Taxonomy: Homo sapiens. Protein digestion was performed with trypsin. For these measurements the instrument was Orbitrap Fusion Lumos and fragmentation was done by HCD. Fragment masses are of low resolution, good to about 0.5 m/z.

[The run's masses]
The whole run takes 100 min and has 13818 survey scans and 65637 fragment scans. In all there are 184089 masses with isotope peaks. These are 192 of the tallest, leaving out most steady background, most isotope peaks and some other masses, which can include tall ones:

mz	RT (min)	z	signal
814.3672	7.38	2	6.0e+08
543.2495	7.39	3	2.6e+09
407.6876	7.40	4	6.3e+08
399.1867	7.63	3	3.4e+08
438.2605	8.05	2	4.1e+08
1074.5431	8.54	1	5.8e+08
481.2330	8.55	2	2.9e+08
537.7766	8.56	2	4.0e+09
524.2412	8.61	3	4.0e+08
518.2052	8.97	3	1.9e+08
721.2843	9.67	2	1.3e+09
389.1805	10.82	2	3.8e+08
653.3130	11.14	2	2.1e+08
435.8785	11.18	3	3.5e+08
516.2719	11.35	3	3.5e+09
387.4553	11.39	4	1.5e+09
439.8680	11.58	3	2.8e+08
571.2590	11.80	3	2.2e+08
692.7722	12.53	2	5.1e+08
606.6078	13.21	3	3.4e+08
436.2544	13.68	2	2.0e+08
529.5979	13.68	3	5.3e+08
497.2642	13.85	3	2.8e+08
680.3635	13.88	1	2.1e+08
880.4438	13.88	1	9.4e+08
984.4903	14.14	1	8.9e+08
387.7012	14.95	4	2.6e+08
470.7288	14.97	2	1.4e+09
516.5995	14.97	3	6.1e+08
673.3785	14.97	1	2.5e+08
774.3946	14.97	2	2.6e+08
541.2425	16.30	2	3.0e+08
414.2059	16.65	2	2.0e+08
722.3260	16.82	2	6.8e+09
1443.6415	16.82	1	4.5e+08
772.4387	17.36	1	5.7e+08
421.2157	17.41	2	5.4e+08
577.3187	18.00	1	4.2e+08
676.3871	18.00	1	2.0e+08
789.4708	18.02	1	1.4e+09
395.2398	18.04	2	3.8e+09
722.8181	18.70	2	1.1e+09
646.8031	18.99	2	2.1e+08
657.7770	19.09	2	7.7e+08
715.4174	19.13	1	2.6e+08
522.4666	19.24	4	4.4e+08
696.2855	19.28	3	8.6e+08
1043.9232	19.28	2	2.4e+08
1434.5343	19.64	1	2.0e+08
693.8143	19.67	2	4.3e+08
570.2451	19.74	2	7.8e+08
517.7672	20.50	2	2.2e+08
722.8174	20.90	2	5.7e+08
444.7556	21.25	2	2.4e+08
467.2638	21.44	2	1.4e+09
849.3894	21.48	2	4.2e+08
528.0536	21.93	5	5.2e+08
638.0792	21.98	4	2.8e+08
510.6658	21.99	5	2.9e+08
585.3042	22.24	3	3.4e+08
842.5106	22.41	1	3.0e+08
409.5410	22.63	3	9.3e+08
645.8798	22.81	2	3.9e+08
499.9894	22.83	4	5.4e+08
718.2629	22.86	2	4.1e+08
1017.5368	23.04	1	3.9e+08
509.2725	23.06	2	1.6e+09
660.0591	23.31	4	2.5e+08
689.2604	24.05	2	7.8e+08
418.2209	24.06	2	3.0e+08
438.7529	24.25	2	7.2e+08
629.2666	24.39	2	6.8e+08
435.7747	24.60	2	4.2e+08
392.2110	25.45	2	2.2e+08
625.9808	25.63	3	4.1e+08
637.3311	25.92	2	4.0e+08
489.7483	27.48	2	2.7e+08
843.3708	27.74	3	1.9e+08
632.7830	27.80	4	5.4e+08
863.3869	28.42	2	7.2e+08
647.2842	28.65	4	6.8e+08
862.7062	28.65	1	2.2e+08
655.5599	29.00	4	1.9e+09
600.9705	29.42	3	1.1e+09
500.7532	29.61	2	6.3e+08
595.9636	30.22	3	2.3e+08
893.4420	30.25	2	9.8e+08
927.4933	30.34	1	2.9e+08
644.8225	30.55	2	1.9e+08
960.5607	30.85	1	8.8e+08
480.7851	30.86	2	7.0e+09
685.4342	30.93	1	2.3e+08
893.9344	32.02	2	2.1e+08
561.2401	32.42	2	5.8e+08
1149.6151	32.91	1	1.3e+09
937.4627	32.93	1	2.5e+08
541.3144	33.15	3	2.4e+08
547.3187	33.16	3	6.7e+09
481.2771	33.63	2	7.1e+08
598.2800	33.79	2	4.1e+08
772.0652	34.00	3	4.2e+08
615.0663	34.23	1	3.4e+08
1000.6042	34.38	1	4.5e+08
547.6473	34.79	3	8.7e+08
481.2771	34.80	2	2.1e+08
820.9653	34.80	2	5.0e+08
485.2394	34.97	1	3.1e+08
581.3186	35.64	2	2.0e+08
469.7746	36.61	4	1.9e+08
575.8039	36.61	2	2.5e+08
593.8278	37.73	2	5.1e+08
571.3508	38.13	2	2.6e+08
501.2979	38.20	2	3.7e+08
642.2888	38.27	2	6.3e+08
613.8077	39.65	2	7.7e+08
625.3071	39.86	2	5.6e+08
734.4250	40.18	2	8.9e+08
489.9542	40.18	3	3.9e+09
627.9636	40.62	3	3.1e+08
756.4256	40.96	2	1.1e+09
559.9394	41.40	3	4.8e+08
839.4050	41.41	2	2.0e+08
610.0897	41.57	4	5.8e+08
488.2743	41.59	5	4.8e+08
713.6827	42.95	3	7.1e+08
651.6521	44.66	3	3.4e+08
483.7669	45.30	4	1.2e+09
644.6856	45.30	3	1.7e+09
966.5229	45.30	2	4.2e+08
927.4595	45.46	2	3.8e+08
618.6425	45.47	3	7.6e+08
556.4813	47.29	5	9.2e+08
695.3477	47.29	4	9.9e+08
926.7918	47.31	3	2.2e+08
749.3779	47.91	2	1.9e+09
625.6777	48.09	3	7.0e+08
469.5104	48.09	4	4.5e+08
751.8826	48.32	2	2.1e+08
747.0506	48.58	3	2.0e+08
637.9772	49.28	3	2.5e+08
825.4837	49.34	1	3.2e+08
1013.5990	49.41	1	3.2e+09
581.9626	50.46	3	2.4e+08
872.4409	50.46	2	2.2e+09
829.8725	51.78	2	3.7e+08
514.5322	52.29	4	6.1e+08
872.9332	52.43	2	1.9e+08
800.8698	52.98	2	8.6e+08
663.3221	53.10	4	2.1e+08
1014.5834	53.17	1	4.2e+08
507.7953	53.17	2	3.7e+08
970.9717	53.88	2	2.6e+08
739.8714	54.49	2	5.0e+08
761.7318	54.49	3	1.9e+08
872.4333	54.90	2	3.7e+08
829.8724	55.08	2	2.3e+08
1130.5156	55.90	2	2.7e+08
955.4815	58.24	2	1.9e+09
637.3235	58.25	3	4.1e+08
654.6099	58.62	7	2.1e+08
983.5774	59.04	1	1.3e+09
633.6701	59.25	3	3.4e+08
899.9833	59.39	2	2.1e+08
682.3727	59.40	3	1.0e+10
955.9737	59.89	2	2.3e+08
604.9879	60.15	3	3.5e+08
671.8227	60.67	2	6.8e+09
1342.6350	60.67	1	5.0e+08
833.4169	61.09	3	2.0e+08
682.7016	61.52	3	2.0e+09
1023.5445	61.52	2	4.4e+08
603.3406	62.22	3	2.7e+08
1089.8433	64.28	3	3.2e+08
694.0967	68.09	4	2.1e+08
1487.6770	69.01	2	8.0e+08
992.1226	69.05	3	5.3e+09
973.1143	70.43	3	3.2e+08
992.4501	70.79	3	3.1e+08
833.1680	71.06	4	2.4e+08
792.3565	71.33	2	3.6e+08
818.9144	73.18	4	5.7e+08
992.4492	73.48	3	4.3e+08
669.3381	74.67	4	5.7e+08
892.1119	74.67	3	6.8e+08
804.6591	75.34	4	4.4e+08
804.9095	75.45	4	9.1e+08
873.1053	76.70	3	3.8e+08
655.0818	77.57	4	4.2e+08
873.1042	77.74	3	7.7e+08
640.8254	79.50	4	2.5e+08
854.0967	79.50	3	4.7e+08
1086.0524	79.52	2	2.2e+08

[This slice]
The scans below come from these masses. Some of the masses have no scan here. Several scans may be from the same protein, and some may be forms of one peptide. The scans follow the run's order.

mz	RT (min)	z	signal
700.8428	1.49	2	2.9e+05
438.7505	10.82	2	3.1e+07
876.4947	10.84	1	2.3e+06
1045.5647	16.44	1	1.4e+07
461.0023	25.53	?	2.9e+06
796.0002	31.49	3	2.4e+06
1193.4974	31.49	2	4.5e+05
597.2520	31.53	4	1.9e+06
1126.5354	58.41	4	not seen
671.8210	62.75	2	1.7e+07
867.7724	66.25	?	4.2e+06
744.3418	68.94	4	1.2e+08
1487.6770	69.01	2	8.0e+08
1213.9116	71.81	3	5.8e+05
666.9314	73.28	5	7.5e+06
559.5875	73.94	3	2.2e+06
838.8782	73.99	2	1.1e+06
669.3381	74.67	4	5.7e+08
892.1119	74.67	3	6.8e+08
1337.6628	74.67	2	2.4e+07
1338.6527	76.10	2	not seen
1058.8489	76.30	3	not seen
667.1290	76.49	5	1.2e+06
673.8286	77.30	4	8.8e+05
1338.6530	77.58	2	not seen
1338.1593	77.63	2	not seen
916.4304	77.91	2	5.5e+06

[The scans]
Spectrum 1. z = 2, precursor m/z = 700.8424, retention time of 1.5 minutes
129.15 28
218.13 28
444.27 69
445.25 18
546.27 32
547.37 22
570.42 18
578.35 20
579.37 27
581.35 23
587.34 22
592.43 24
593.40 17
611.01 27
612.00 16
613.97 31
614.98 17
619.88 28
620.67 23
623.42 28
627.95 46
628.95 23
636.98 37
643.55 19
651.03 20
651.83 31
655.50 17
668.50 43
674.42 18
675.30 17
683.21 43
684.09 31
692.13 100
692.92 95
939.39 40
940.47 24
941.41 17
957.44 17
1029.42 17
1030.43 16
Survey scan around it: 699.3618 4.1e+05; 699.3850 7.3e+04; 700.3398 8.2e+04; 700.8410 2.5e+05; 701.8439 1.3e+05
Candidates:
1. VGSKC[Carbamidomethyl]C[Carbamidomethyl]KHPEAK | almost certain, 99%
Source protein: Albumin (ALB, P02768)
Interpreted peaks: 218.13: y2; 444.27: y4; 581.35: y5; 1029.42: y8; 579.37: y9²⁺; 957.44: b8; 592.43: b10²⁺; 627.95: b11²⁺; 570.42: y9-H2O²⁺; 674.42: b6-H2O; 939.39: b8-H2O; 129.15: a2 or y1-H2O; 692.13: prec-H2O²⁺; 445.25: y4+i

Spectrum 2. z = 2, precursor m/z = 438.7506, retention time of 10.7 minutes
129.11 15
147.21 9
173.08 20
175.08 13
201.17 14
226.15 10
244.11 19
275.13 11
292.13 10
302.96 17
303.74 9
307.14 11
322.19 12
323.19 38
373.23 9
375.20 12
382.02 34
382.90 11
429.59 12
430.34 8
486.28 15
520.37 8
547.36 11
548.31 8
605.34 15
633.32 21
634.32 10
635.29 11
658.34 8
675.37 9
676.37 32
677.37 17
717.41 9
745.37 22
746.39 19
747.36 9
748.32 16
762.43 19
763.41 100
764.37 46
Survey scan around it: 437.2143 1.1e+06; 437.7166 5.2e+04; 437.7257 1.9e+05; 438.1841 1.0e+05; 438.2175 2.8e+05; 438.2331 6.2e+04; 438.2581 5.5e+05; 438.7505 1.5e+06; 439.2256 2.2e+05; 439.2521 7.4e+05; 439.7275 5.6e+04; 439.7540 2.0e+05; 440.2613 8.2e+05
Candidates:
1. LSQ[Deamidated]RFPK | highly likely, 85%
Source protein: Albumin (ALB, P02768)
Interpreted peaks: 147.21: y1; 244.11: y2; 547.36: y4; 676.37: y5; 763.41: y6; 382.02: y6²⁺; 201.17: b2; 486.28: b4; 633.32: b5; 129.11: y1-H2O; 226.15: y2-H2O; 373.23: y3-H2O; 745.37: y6-H2O; 173.08: a2; 605.34: a5; 634.32: b5+i; 677.37: y5+i; 764.37: y6+i

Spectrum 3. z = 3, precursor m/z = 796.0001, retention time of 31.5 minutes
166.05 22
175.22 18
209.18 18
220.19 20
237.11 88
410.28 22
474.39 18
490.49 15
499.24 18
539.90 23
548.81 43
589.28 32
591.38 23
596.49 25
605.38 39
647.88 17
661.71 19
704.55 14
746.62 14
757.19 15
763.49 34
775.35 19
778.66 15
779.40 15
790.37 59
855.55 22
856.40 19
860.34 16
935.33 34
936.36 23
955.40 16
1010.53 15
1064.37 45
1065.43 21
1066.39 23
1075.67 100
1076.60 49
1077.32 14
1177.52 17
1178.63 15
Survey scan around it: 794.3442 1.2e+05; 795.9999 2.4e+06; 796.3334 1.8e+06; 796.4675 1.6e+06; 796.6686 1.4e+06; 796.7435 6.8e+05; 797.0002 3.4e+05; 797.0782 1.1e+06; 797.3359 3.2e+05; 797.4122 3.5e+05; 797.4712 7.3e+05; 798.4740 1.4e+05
Candidates:
1. VHTEC[Carbamidomethyl]C[Carbamidomethyl]HGDLLEC[Carbamidomethyl]ADDRADL | highly likely, 90%
Source protein: Albumin (ALB, P02768)
Interpreted peaks: 474.39: y4; 589.28: y5; 775.35: y7; 935.33: y8; 1064.37: y9; 1177.52: y10; 1075.67: y18²⁺; 237.11: b2; 548.81: b9²⁺; 605.38: b10²⁺; 661.71: b11²⁺; 1066.39: y18-H2O²⁺; 596.49: b10-H2O²⁺; 209.18: a2; 790.37: prec-H2O³⁺; 936.36: y8+i; 1065.43: y9+i; 1178.63: y10+i

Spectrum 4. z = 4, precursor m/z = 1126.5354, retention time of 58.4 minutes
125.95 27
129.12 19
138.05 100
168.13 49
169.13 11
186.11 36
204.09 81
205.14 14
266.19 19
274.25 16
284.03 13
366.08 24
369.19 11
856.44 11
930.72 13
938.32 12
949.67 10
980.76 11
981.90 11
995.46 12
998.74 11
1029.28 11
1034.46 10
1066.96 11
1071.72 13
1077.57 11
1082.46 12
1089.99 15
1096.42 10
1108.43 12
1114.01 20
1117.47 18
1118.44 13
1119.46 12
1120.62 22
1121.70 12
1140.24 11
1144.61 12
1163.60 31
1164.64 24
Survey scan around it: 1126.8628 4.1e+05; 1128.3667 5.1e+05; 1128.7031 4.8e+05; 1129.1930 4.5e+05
Candidates:
1. LKEC[Carbamidomethyl]C[Carbamidomethyl]EKPLLEKSHC[Carbamidomethyl]IAEVENDEMPADLPSLAADFVESK at M+1 | less likely, 25%
2. LKEC[Carbamidomethyl]C[Carbamidomethyl]EKPLLEKSHC[Carbamidomethyl]IAEVEN[Deamidated]DEMPADLPSLAADFVESK | less likely, 15%
Source protein: Albumin (ALB, P02768), if the peptide is right
Interpreted peaks, assuming the first: 1163.60: y11; 1089.99: y20²⁺; 186.11: b3²⁺; 266.19: b4²⁺; 938.32: b23³⁺; 129.12: y1-H2O; 1114.01: b28³⁺ or b18²⁺; 1164.64: y11+i

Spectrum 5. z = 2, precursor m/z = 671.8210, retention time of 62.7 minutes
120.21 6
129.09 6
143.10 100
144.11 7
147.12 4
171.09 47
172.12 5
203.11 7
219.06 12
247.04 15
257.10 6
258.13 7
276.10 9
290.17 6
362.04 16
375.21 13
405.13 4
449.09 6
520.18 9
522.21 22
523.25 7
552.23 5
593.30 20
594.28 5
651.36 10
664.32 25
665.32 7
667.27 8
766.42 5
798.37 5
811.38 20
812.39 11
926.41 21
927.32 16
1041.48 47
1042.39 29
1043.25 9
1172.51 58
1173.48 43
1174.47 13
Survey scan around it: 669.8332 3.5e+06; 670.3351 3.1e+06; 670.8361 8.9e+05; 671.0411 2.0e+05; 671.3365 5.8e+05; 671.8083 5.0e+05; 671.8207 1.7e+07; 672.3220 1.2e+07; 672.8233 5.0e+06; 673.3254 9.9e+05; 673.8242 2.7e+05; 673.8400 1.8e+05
Candidates:
1. AVMDDFAAFVEK | almost certain, 99%
Source protein: Albumin (ALB, P02768)
Interpreted peaks: 147.12: y1; 276.10: y2; 375.21: y3; 522.21: y4; 593.30: y5; 664.32: y6; 811.38: y7; 926.41: y8; 1041.48: y9; 1172.51: y10; 171.09: b2; 129.09: y1-H2O; 258.13: y2-H2O; 143.10: a2; 120.21: immonium F; 523.25: y4+i; 594.28: y5+i; 665.32: y6+i; 812.39: y7+i; 927.32: y8+i; 1042.39: y9+i; 1173.48: y10+i

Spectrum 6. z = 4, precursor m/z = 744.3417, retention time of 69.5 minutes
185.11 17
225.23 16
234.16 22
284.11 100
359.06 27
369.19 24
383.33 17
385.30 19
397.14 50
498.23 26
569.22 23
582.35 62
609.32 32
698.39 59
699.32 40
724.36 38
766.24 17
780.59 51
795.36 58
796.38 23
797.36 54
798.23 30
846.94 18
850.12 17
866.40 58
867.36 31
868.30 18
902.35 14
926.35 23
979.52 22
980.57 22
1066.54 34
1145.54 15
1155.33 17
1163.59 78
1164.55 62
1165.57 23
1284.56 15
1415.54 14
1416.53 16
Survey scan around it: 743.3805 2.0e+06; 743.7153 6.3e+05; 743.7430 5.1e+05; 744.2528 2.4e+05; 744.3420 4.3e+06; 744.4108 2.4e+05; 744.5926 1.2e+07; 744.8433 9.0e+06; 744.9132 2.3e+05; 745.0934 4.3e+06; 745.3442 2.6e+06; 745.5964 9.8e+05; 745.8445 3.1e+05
Candidates:
1. SHC[Carbamidomethyl]IAEVENDEMPADLPSLAADFVESK | almost certain, 99%
Source protein: Albumin (ALB, P02768)
Interpreted peaks: 234.16: y2; 609.32: y5; 724.36: y6; 795.36: y7; 866.40: y8; 979.52: y9; 1066.54: y10; 1163.59: y11; 582.35: y11²⁺; 780.59: y15²⁺; 225.23: b2; 498.23: b4; 569.22: b5; 698.39: b6; 797.36: b7; 926.35: b8; 1155.33: b10; 1284.56: b11; 1415.54: b12; 850.12: b15²⁺; 1145.54: y11-H2O; 796.38: y7+i; 798.23: b7+i; 867.36: y8+i; 1164.55: y11+i

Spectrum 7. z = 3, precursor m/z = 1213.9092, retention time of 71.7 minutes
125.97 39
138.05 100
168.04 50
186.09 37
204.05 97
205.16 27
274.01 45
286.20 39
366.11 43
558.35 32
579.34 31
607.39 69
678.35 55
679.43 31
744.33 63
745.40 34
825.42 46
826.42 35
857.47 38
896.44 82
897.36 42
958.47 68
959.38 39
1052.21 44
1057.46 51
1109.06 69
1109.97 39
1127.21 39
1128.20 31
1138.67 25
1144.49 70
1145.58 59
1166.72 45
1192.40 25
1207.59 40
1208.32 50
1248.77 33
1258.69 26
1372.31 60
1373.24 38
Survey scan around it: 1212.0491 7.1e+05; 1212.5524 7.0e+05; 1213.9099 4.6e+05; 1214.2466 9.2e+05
Candidates:
1. DGLLAHAFAPGTGVGGDSHFDDDELWTLGEGQVVR at M+1 | highly likely, 85%
Source protein: 72 kDa type IV collagenase (MMP2, P08253)
Interpreted peaks: 274.01: y2; 558.35: y5; 744.33: y7; 857.47: y8; 958.47: y9; 1144.49: y10; 1052.21: y18²⁺; 1166.72: y21²⁺; 1372.31: y26²⁺; 1057.46: y30³⁺; 286.20: b3; 607.39: b6; 678.35: b7; 825.42: b8; 896.44: b9; 1127.21: b23²⁺; 1207.59: prec-H2O³⁺; 679.43: b7+i; 745.40: y7+i; 897.36: b9+i; 959.38: y9+i; 1145.58: y10+i

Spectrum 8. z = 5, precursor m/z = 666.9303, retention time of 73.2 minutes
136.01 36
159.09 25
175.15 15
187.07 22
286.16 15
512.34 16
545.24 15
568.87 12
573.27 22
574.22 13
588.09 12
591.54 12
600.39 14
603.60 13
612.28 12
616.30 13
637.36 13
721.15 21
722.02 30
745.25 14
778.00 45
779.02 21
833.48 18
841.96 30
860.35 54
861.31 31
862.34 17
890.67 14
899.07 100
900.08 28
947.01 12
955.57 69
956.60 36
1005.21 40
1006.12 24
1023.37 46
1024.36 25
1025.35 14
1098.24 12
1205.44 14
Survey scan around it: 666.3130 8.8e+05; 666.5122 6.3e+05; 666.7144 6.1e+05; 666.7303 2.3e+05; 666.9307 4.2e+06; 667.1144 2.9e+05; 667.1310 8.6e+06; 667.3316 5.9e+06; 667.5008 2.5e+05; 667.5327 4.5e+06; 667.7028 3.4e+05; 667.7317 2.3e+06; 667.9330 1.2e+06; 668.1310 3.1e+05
Candidates:
1. RMPC[Carbamidomethyl]AEDYLSVVLNQ[Deamidated]LC[Carbamidomethyl]VLHEKTPVSDR | less likely, 20%
2. RMPC[Carbamidomethyl]AEDYLSVVLN[Deamidated]QLC[Carbamidomethyl]VLHEKTPVSDR | less likely, 5%
Source protein: Albumin (ALB, P02768), if the peptide is right
Interpreted peaks, assuming the first: 175.15: y1; 573.27: y5; 591.54: y10²⁺; 721.15: y12²⁺; 841.96: y14²⁺; 899.07: y15²⁺; 955.57: y16²⁺; 637.36: y16³⁺; 1005.21: y17²⁺; 1098.24: y19²⁺; 545.24: b4; 616.30: b5; 745.25: b6; 860.35: b7; 1023.37: b8; 512.34: b8²⁺; 568.87: b9²⁺; 612.28: b10²⁺; 1205.44: b10-H2O; 136.01: immonium Y; 861.31: b7+i; 1024.36: b8+i

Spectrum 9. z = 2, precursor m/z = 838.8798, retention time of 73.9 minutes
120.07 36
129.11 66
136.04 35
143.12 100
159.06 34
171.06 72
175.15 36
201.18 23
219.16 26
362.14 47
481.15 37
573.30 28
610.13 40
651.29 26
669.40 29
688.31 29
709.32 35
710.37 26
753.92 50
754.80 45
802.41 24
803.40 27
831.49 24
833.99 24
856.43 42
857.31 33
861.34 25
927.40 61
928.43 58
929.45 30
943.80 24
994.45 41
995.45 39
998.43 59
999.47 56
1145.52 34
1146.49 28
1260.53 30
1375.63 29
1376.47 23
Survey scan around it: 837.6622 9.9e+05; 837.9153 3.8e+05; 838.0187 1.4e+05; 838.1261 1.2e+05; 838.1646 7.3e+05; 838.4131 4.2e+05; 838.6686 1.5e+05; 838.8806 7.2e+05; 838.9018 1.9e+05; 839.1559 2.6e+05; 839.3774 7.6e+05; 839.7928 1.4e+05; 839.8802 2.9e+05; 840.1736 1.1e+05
Against scan 5, this peptide measures about 334.12 Da heavier. Recurring here: that scan's b2. Shifted by that mass: scan 5's y1 to 481.15 (y4 here), y2 to 610.13 (y5 here), y3 to 709.32 (y6 here), y4 to 856.43 (y7 here), y5 to 927.40 (y8 here).
Candidates:
1. AVMDDFAAFVEKCCK | almost certain, 99%
Source protein: Albumin (ALB, P02768)
Interpreted peaks: 481.15: y4; 610.13: y5; 709.32: y6; 856.43: y7; 927.40: y8; 998.43: y9; 1145.52: y10; 573.30: y10²⁺; 1260.53: y11; 1375.63: y12; 688.31: y12²⁺; 753.92: y13²⁺; 171.06: b2; 129.11: y1-H2O; 143.12: a2; 651.29: a6; 803.40: y14²⁺ or b8-H2O; 120.07: immonium F; 1146.49: y10+i; 1376.47: y12+i

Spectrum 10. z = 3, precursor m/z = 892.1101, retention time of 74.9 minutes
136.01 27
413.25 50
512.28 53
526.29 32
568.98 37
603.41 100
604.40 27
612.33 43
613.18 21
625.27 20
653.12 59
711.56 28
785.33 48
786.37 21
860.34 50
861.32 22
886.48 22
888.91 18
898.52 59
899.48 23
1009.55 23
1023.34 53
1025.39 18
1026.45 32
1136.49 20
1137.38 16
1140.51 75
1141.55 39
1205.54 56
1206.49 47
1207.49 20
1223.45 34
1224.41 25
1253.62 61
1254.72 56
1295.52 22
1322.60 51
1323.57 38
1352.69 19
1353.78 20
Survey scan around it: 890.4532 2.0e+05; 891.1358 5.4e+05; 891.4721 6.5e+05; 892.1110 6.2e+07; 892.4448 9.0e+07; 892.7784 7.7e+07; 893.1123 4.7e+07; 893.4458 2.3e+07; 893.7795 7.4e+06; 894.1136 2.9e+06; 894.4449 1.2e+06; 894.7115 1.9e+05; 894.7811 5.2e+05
Candidates:
1. RMPC[Carbamidomethyl]AEDYLSVVLNQLC[Carbamidomethyl]VLHEK | almost certain, 99%
Source protein: Albumin (ALB, P02768)
Interpreted peaks: 413.25: y3; 526.29: y4; 625.27: y5; 785.33: y6; 898.52: y7; 1026.45: y8; 1140.51: y9; 1253.62: y10; 1352.69: y11; 860.34: b7; 1023.34: b8; 512.28: b8²⁺; 1136.49: b9; 568.98: b9²⁺; 1223.45: b10; 612.33: b10²⁺; 1322.60: b11; 711.56: b12²⁺; 888.91: b15²⁺; 1025.39: b17²⁺; 1009.55: y8-NH3; 136.01: immonium Y; 786.37: y6+i; 861.32: b7+i; 899.48: y7+i; 1137.38: b9+i; 1141.55: y9+i; 1224.41: b10+i; 1254.72: y10+i; 1323.57: b11+i

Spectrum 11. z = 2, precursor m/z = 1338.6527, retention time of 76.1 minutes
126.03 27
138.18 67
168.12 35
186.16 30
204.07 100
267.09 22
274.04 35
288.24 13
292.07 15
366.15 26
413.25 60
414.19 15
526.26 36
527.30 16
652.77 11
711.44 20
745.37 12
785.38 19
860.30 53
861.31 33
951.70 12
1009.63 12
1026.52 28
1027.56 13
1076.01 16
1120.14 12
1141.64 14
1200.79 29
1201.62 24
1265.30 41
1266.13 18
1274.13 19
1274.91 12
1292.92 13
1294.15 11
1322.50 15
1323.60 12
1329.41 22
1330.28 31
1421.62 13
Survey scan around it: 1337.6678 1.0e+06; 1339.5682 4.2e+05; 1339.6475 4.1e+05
Candidates:
1. RMPC[Carbamidomethyl]AEDYLSVVLN[Deamidated]QLC[Carbamidomethyl]VLHEK at M+1 | highly likely, 85%
Source protein: Albumin (ALB, P02768)
Interpreted peaks: 413.25: y3; 526.26: y4; 785.38: y6; 1026.52: y8; 1141.64: y9; 288.24: b2; 745.37: b6; 860.30: b7; 1322.50: b11; 1421.62: b12; 711.44: b12²⁺; 1200.79: b20²⁺; 1265.30: b21²⁺; 1329.41: prec-H2O²⁺; 414.19: y3+i; 861.31: b7+i; 1027.56: y8+i; 1323.60: b11+i

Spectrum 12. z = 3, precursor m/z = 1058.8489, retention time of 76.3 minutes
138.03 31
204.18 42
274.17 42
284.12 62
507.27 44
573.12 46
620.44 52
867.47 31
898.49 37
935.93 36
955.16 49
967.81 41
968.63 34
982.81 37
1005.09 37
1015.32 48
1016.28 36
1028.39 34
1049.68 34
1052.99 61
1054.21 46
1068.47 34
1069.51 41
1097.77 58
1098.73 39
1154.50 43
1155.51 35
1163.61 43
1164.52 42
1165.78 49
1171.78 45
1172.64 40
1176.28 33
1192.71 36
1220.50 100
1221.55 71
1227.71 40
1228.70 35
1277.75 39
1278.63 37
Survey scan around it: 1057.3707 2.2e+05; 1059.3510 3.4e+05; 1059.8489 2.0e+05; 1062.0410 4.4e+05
Candidates:
1. MPC[Carbamidomethyl]AEDYLSVVLNQ[Deamidated]LC[Carbamidomethyl]VLHEKTPVSDR | less likely, 35%
2. MPC[Carbamidomethyl]AEDYLSVVLN[Deamidated]QLC[Carbamidomethyl]VLHEKTPVSDR | less likely, 30%
3. MPC[Carbamidomethyl]AEDYLSVVLNQLC[Carbamidomethyl]VLHEKTPVSDR at M+1 | less likely, 10%
Source protein: Albumin (ALB, P02768), if the peptide is right
Interpreted peaks, assuming the first: 573.12: y5; 1068.47: y9; 1005.09: y17²⁺; 1154.50: y20²⁺; 1015.32: y26³⁺; 1052.99: prec-H2O³⁺

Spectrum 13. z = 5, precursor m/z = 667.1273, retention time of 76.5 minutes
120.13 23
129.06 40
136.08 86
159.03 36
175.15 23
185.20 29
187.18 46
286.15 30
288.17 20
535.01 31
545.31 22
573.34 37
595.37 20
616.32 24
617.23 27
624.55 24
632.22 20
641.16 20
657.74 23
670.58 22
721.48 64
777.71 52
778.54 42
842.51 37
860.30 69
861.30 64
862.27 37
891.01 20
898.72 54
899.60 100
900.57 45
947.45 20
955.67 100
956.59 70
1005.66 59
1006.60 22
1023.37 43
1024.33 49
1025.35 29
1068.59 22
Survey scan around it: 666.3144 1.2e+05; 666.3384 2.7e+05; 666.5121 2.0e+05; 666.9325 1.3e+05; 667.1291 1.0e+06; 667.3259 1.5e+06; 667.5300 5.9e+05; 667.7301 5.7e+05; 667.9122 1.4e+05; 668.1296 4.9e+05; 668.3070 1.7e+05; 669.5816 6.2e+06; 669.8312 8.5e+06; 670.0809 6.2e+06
Candidates: no peptide assigned

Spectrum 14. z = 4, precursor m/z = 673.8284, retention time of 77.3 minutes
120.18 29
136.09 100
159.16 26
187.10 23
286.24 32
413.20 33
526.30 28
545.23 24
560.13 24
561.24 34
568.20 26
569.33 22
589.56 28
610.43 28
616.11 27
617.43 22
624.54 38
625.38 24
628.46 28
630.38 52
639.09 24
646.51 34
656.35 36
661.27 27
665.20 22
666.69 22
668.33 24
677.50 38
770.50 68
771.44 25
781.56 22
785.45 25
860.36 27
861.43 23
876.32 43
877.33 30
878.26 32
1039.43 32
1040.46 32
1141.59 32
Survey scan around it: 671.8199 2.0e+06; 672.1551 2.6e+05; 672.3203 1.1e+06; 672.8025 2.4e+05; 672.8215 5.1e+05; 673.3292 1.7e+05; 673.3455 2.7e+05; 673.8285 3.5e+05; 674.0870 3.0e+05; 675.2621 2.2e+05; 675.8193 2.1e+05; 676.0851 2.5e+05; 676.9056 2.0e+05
Candidates:
1. RM[Oxidation]PC[Carbamidomethyl]AEDYLSVVLN[Deamidated]QLC[Carbamidomethyl]VLHEK at M+1 | more likely than not, 70%
2. RM[Oxidation]PC[Carbamidomethyl]AEDYLSVVLNQ[Deamidated]LC[Carbamidomethyl]VLHEK at M+1 | less likely, 15%
Source protein: Albumin (ALB, P02768)
Interpreted peaks, assuming the first: 413.20: y3; 526.30: y4; 625.38: y5; 785.45: y6; 1141.59: y9; 677.50: y11²⁺; 770.50: y13²⁺; 561.24: b4; 876.32: b7; 1039.43: b8; 668.33: y11-H2O²⁺; 661.27: b11-NH3²⁺ or b11-H2O²⁺; 136.09: immonium Y; 877.33: b7+i

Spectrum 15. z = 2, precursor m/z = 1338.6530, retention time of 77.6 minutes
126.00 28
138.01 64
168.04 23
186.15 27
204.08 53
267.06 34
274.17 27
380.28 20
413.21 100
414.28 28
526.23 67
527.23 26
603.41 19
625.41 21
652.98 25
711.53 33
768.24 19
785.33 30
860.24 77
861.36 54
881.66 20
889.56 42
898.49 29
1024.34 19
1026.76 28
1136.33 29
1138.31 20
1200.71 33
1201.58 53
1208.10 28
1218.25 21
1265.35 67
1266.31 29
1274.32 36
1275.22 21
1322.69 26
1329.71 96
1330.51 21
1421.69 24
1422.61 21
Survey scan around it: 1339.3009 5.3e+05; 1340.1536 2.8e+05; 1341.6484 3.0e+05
Candidates:
1. RMPC[Carbamidomethyl]AEDYLSVVLN[Deamidated]QLC[Carbamidomethyl]VLHEK at M+1 | more likely than not, 70%
2. RMPC[Carbamidomethyl]AEDYLSVVLNQ[Deamidated]LC[Carbamidomethyl]VLHEK at M+1 | less likely, 15%
Source protein: Albumin (ALB, P02768)
Interpreted peaks, assuming the first: 413.21: y3; 526.23: y4; 625.41: y5; 785.33: y6; 898.49: y7; 1026.76: y8; 860.24: b7; 1136.33: b9; 1322.69: b11; 1421.69: b12; 711.53: b12²⁺; 889.56: b15²⁺; 1200.71: b20²⁺; 1265.35: b21²⁺; 768.24: y6-NH3 or b13²⁺; 414.28: y3+i; 861.36: b7+i; 1422.61: b12+i

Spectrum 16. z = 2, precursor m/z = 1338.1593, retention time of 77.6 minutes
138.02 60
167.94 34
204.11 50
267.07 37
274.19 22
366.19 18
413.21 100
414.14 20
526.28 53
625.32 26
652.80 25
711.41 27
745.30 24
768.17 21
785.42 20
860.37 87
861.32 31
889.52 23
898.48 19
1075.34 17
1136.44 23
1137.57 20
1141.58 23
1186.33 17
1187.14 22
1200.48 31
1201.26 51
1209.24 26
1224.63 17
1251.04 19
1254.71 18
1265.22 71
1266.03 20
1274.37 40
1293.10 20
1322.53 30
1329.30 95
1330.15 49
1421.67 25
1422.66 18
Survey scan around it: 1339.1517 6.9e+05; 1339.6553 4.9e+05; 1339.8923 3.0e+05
Against scan 10, the neutral mass is about 1.00 Da heavier. Recurring here: that scan's b9, b11, b12²⁺, y3, y4, y5, y6 and y7.
Candidates:
1. RMPC[Carbamidomethyl]AEDYLSVVLNQ[Deamidated]LC[Carbamidomethyl]VLHEK | more likely than not, 80%
2. RMPC[Carbamidomethyl]AEDYLSVVLN[Deamidated]QLC[Carbamidomethyl]VLHEK | less likely, 15%
Source protein: Albumin (ALB, P02768)
Interpreted peaks, assuming the first: 413.21: y3; 526.28: y4; 625.32: y5; 785.42: y6; 898.48: y7; 1141.58: y9; 1254.71: y10; 745.30: b6; 860.37: b7; 1136.44: b9; 1322.53: b11; 1421.67: b12; 711.41: b12²⁺; 889.52: b15²⁺; 1200.48: b20²⁺; 1265.22: b21²⁺; 1251.04: y21-H2O²⁺; 1329.30: prec-H2O²⁺; 414.14: y3+i; 861.32: b7+i; 1137.57: b9+i; 1422.66: b12+i

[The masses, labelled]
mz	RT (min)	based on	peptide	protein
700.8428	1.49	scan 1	VGSKC[Carbamidomethyl]C[Carbamidomethyl]KHPEAK	ALB
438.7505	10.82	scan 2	LSQ[Deamidated]RFPK	ALB
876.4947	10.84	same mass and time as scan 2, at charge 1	LSQ[Deamidated]RFPK	ALB
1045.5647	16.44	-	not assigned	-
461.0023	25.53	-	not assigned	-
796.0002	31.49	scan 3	VHTEC[Carbamidomethyl]C[Carbamidomethyl]HGDLLEC[Carbamidomethyl]ADDRADL	ALB
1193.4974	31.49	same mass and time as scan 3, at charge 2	VHTEC[Carbamidomethyl]C[Carbamidomethyl]HGDLLEC[Carbamidomethyl]ADDRADL	ALB
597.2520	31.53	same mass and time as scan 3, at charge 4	VHTEC[Carbamidomethyl]C[Carbamidomethyl]HGDLLEC[Carbamidomethyl]ADDRADL	ALB
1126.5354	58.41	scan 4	LKEC[Carbamidomethyl]C[Carbamidomethyl]EKPLLEKSHC[Carbamidomethyl]IAEVENDEMPADLPSLAADFVESK at M+1 (only a guess)	ALB, if the peptide is right
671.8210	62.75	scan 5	AVMDDFAAFVEK	ALB
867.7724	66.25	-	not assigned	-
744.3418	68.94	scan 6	SHC[Carbamidomethyl]IAEVENDEMPADLPSLAADFVESK	ALB
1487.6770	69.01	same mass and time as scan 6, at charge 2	SHC[Carbamidomethyl]IAEVENDEMPADLPSLAADFVESK	ALB
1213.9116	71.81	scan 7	DGLLAHAFAPGTGVGGDSHFDDDELWTLGEGQVVR at M+1	MMP2
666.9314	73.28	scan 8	RMPC[Carbamidomethyl]AEDYLSVVLNQ[Deamidated]LC[Carbamidomethyl]VLHEKTPVSDR (only a guess)	ALB, if the peptide is right
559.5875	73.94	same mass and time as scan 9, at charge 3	AVMDDFAAFVEKCCK	ALB
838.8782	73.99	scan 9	AVMDDFAAFVEKCCK	ALB
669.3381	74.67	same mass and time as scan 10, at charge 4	RMPC[Carbamidomethyl]AEDYLSVVLNQLC[Carbamidomethyl]VLHEK	ALB
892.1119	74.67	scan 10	RMPC[Carbamidomethyl]AEDYLSVVLNQLC[Carbamidomethyl]VLHEK	ALB
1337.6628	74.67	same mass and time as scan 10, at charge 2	RMPC[Carbamidomethyl]AEDYLSVVLNQLC[Carbamidomethyl]VLHEK	ALB
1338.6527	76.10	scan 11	RMPC[Carbamidomethyl]AEDYLSVVLN[Deamidated]QLC[Carbamidomethyl]VLHEK at M+1	ALB
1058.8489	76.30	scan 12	MPC[Carbamidomethyl]AEDYLSVVLNQ[Deamidated]LC[Carbamidomethyl]VLHEKTPVSDR (only a guess)	ALB, if the peptide is right
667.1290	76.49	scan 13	not assigned	-
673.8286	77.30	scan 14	RM[Oxidation]PC[Carbamidomethyl]AEDYLSVVLN[Deamidated]QLC[Carbamidomethyl]VLHEK at M+1 (uncertain)	ALB
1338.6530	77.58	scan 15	RMPC[Carbamidomethyl]AEDYLSVVLN[Deamidated]QLC[Carbamidomethyl]VLHEK at M+1 (uncertain)	ALB
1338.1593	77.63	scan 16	RMPC[Carbamidomethyl]AEDYLSVVLNQ[Deamidated]LC[Carbamidomethyl]VLHEK (site uncertain)	ALB
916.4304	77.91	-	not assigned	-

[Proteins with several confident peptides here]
- Scans 1, 2, 3, 5, 6, 9, 10, 11, 14, 15 and 16: 7 peptides of Albumin (ALB, P02768). These scans cover residues 243-249, 265-284, 311-337, 457-490 and 570-584 of its 609 residues. Scans 4, 8 and 12 may belong here too.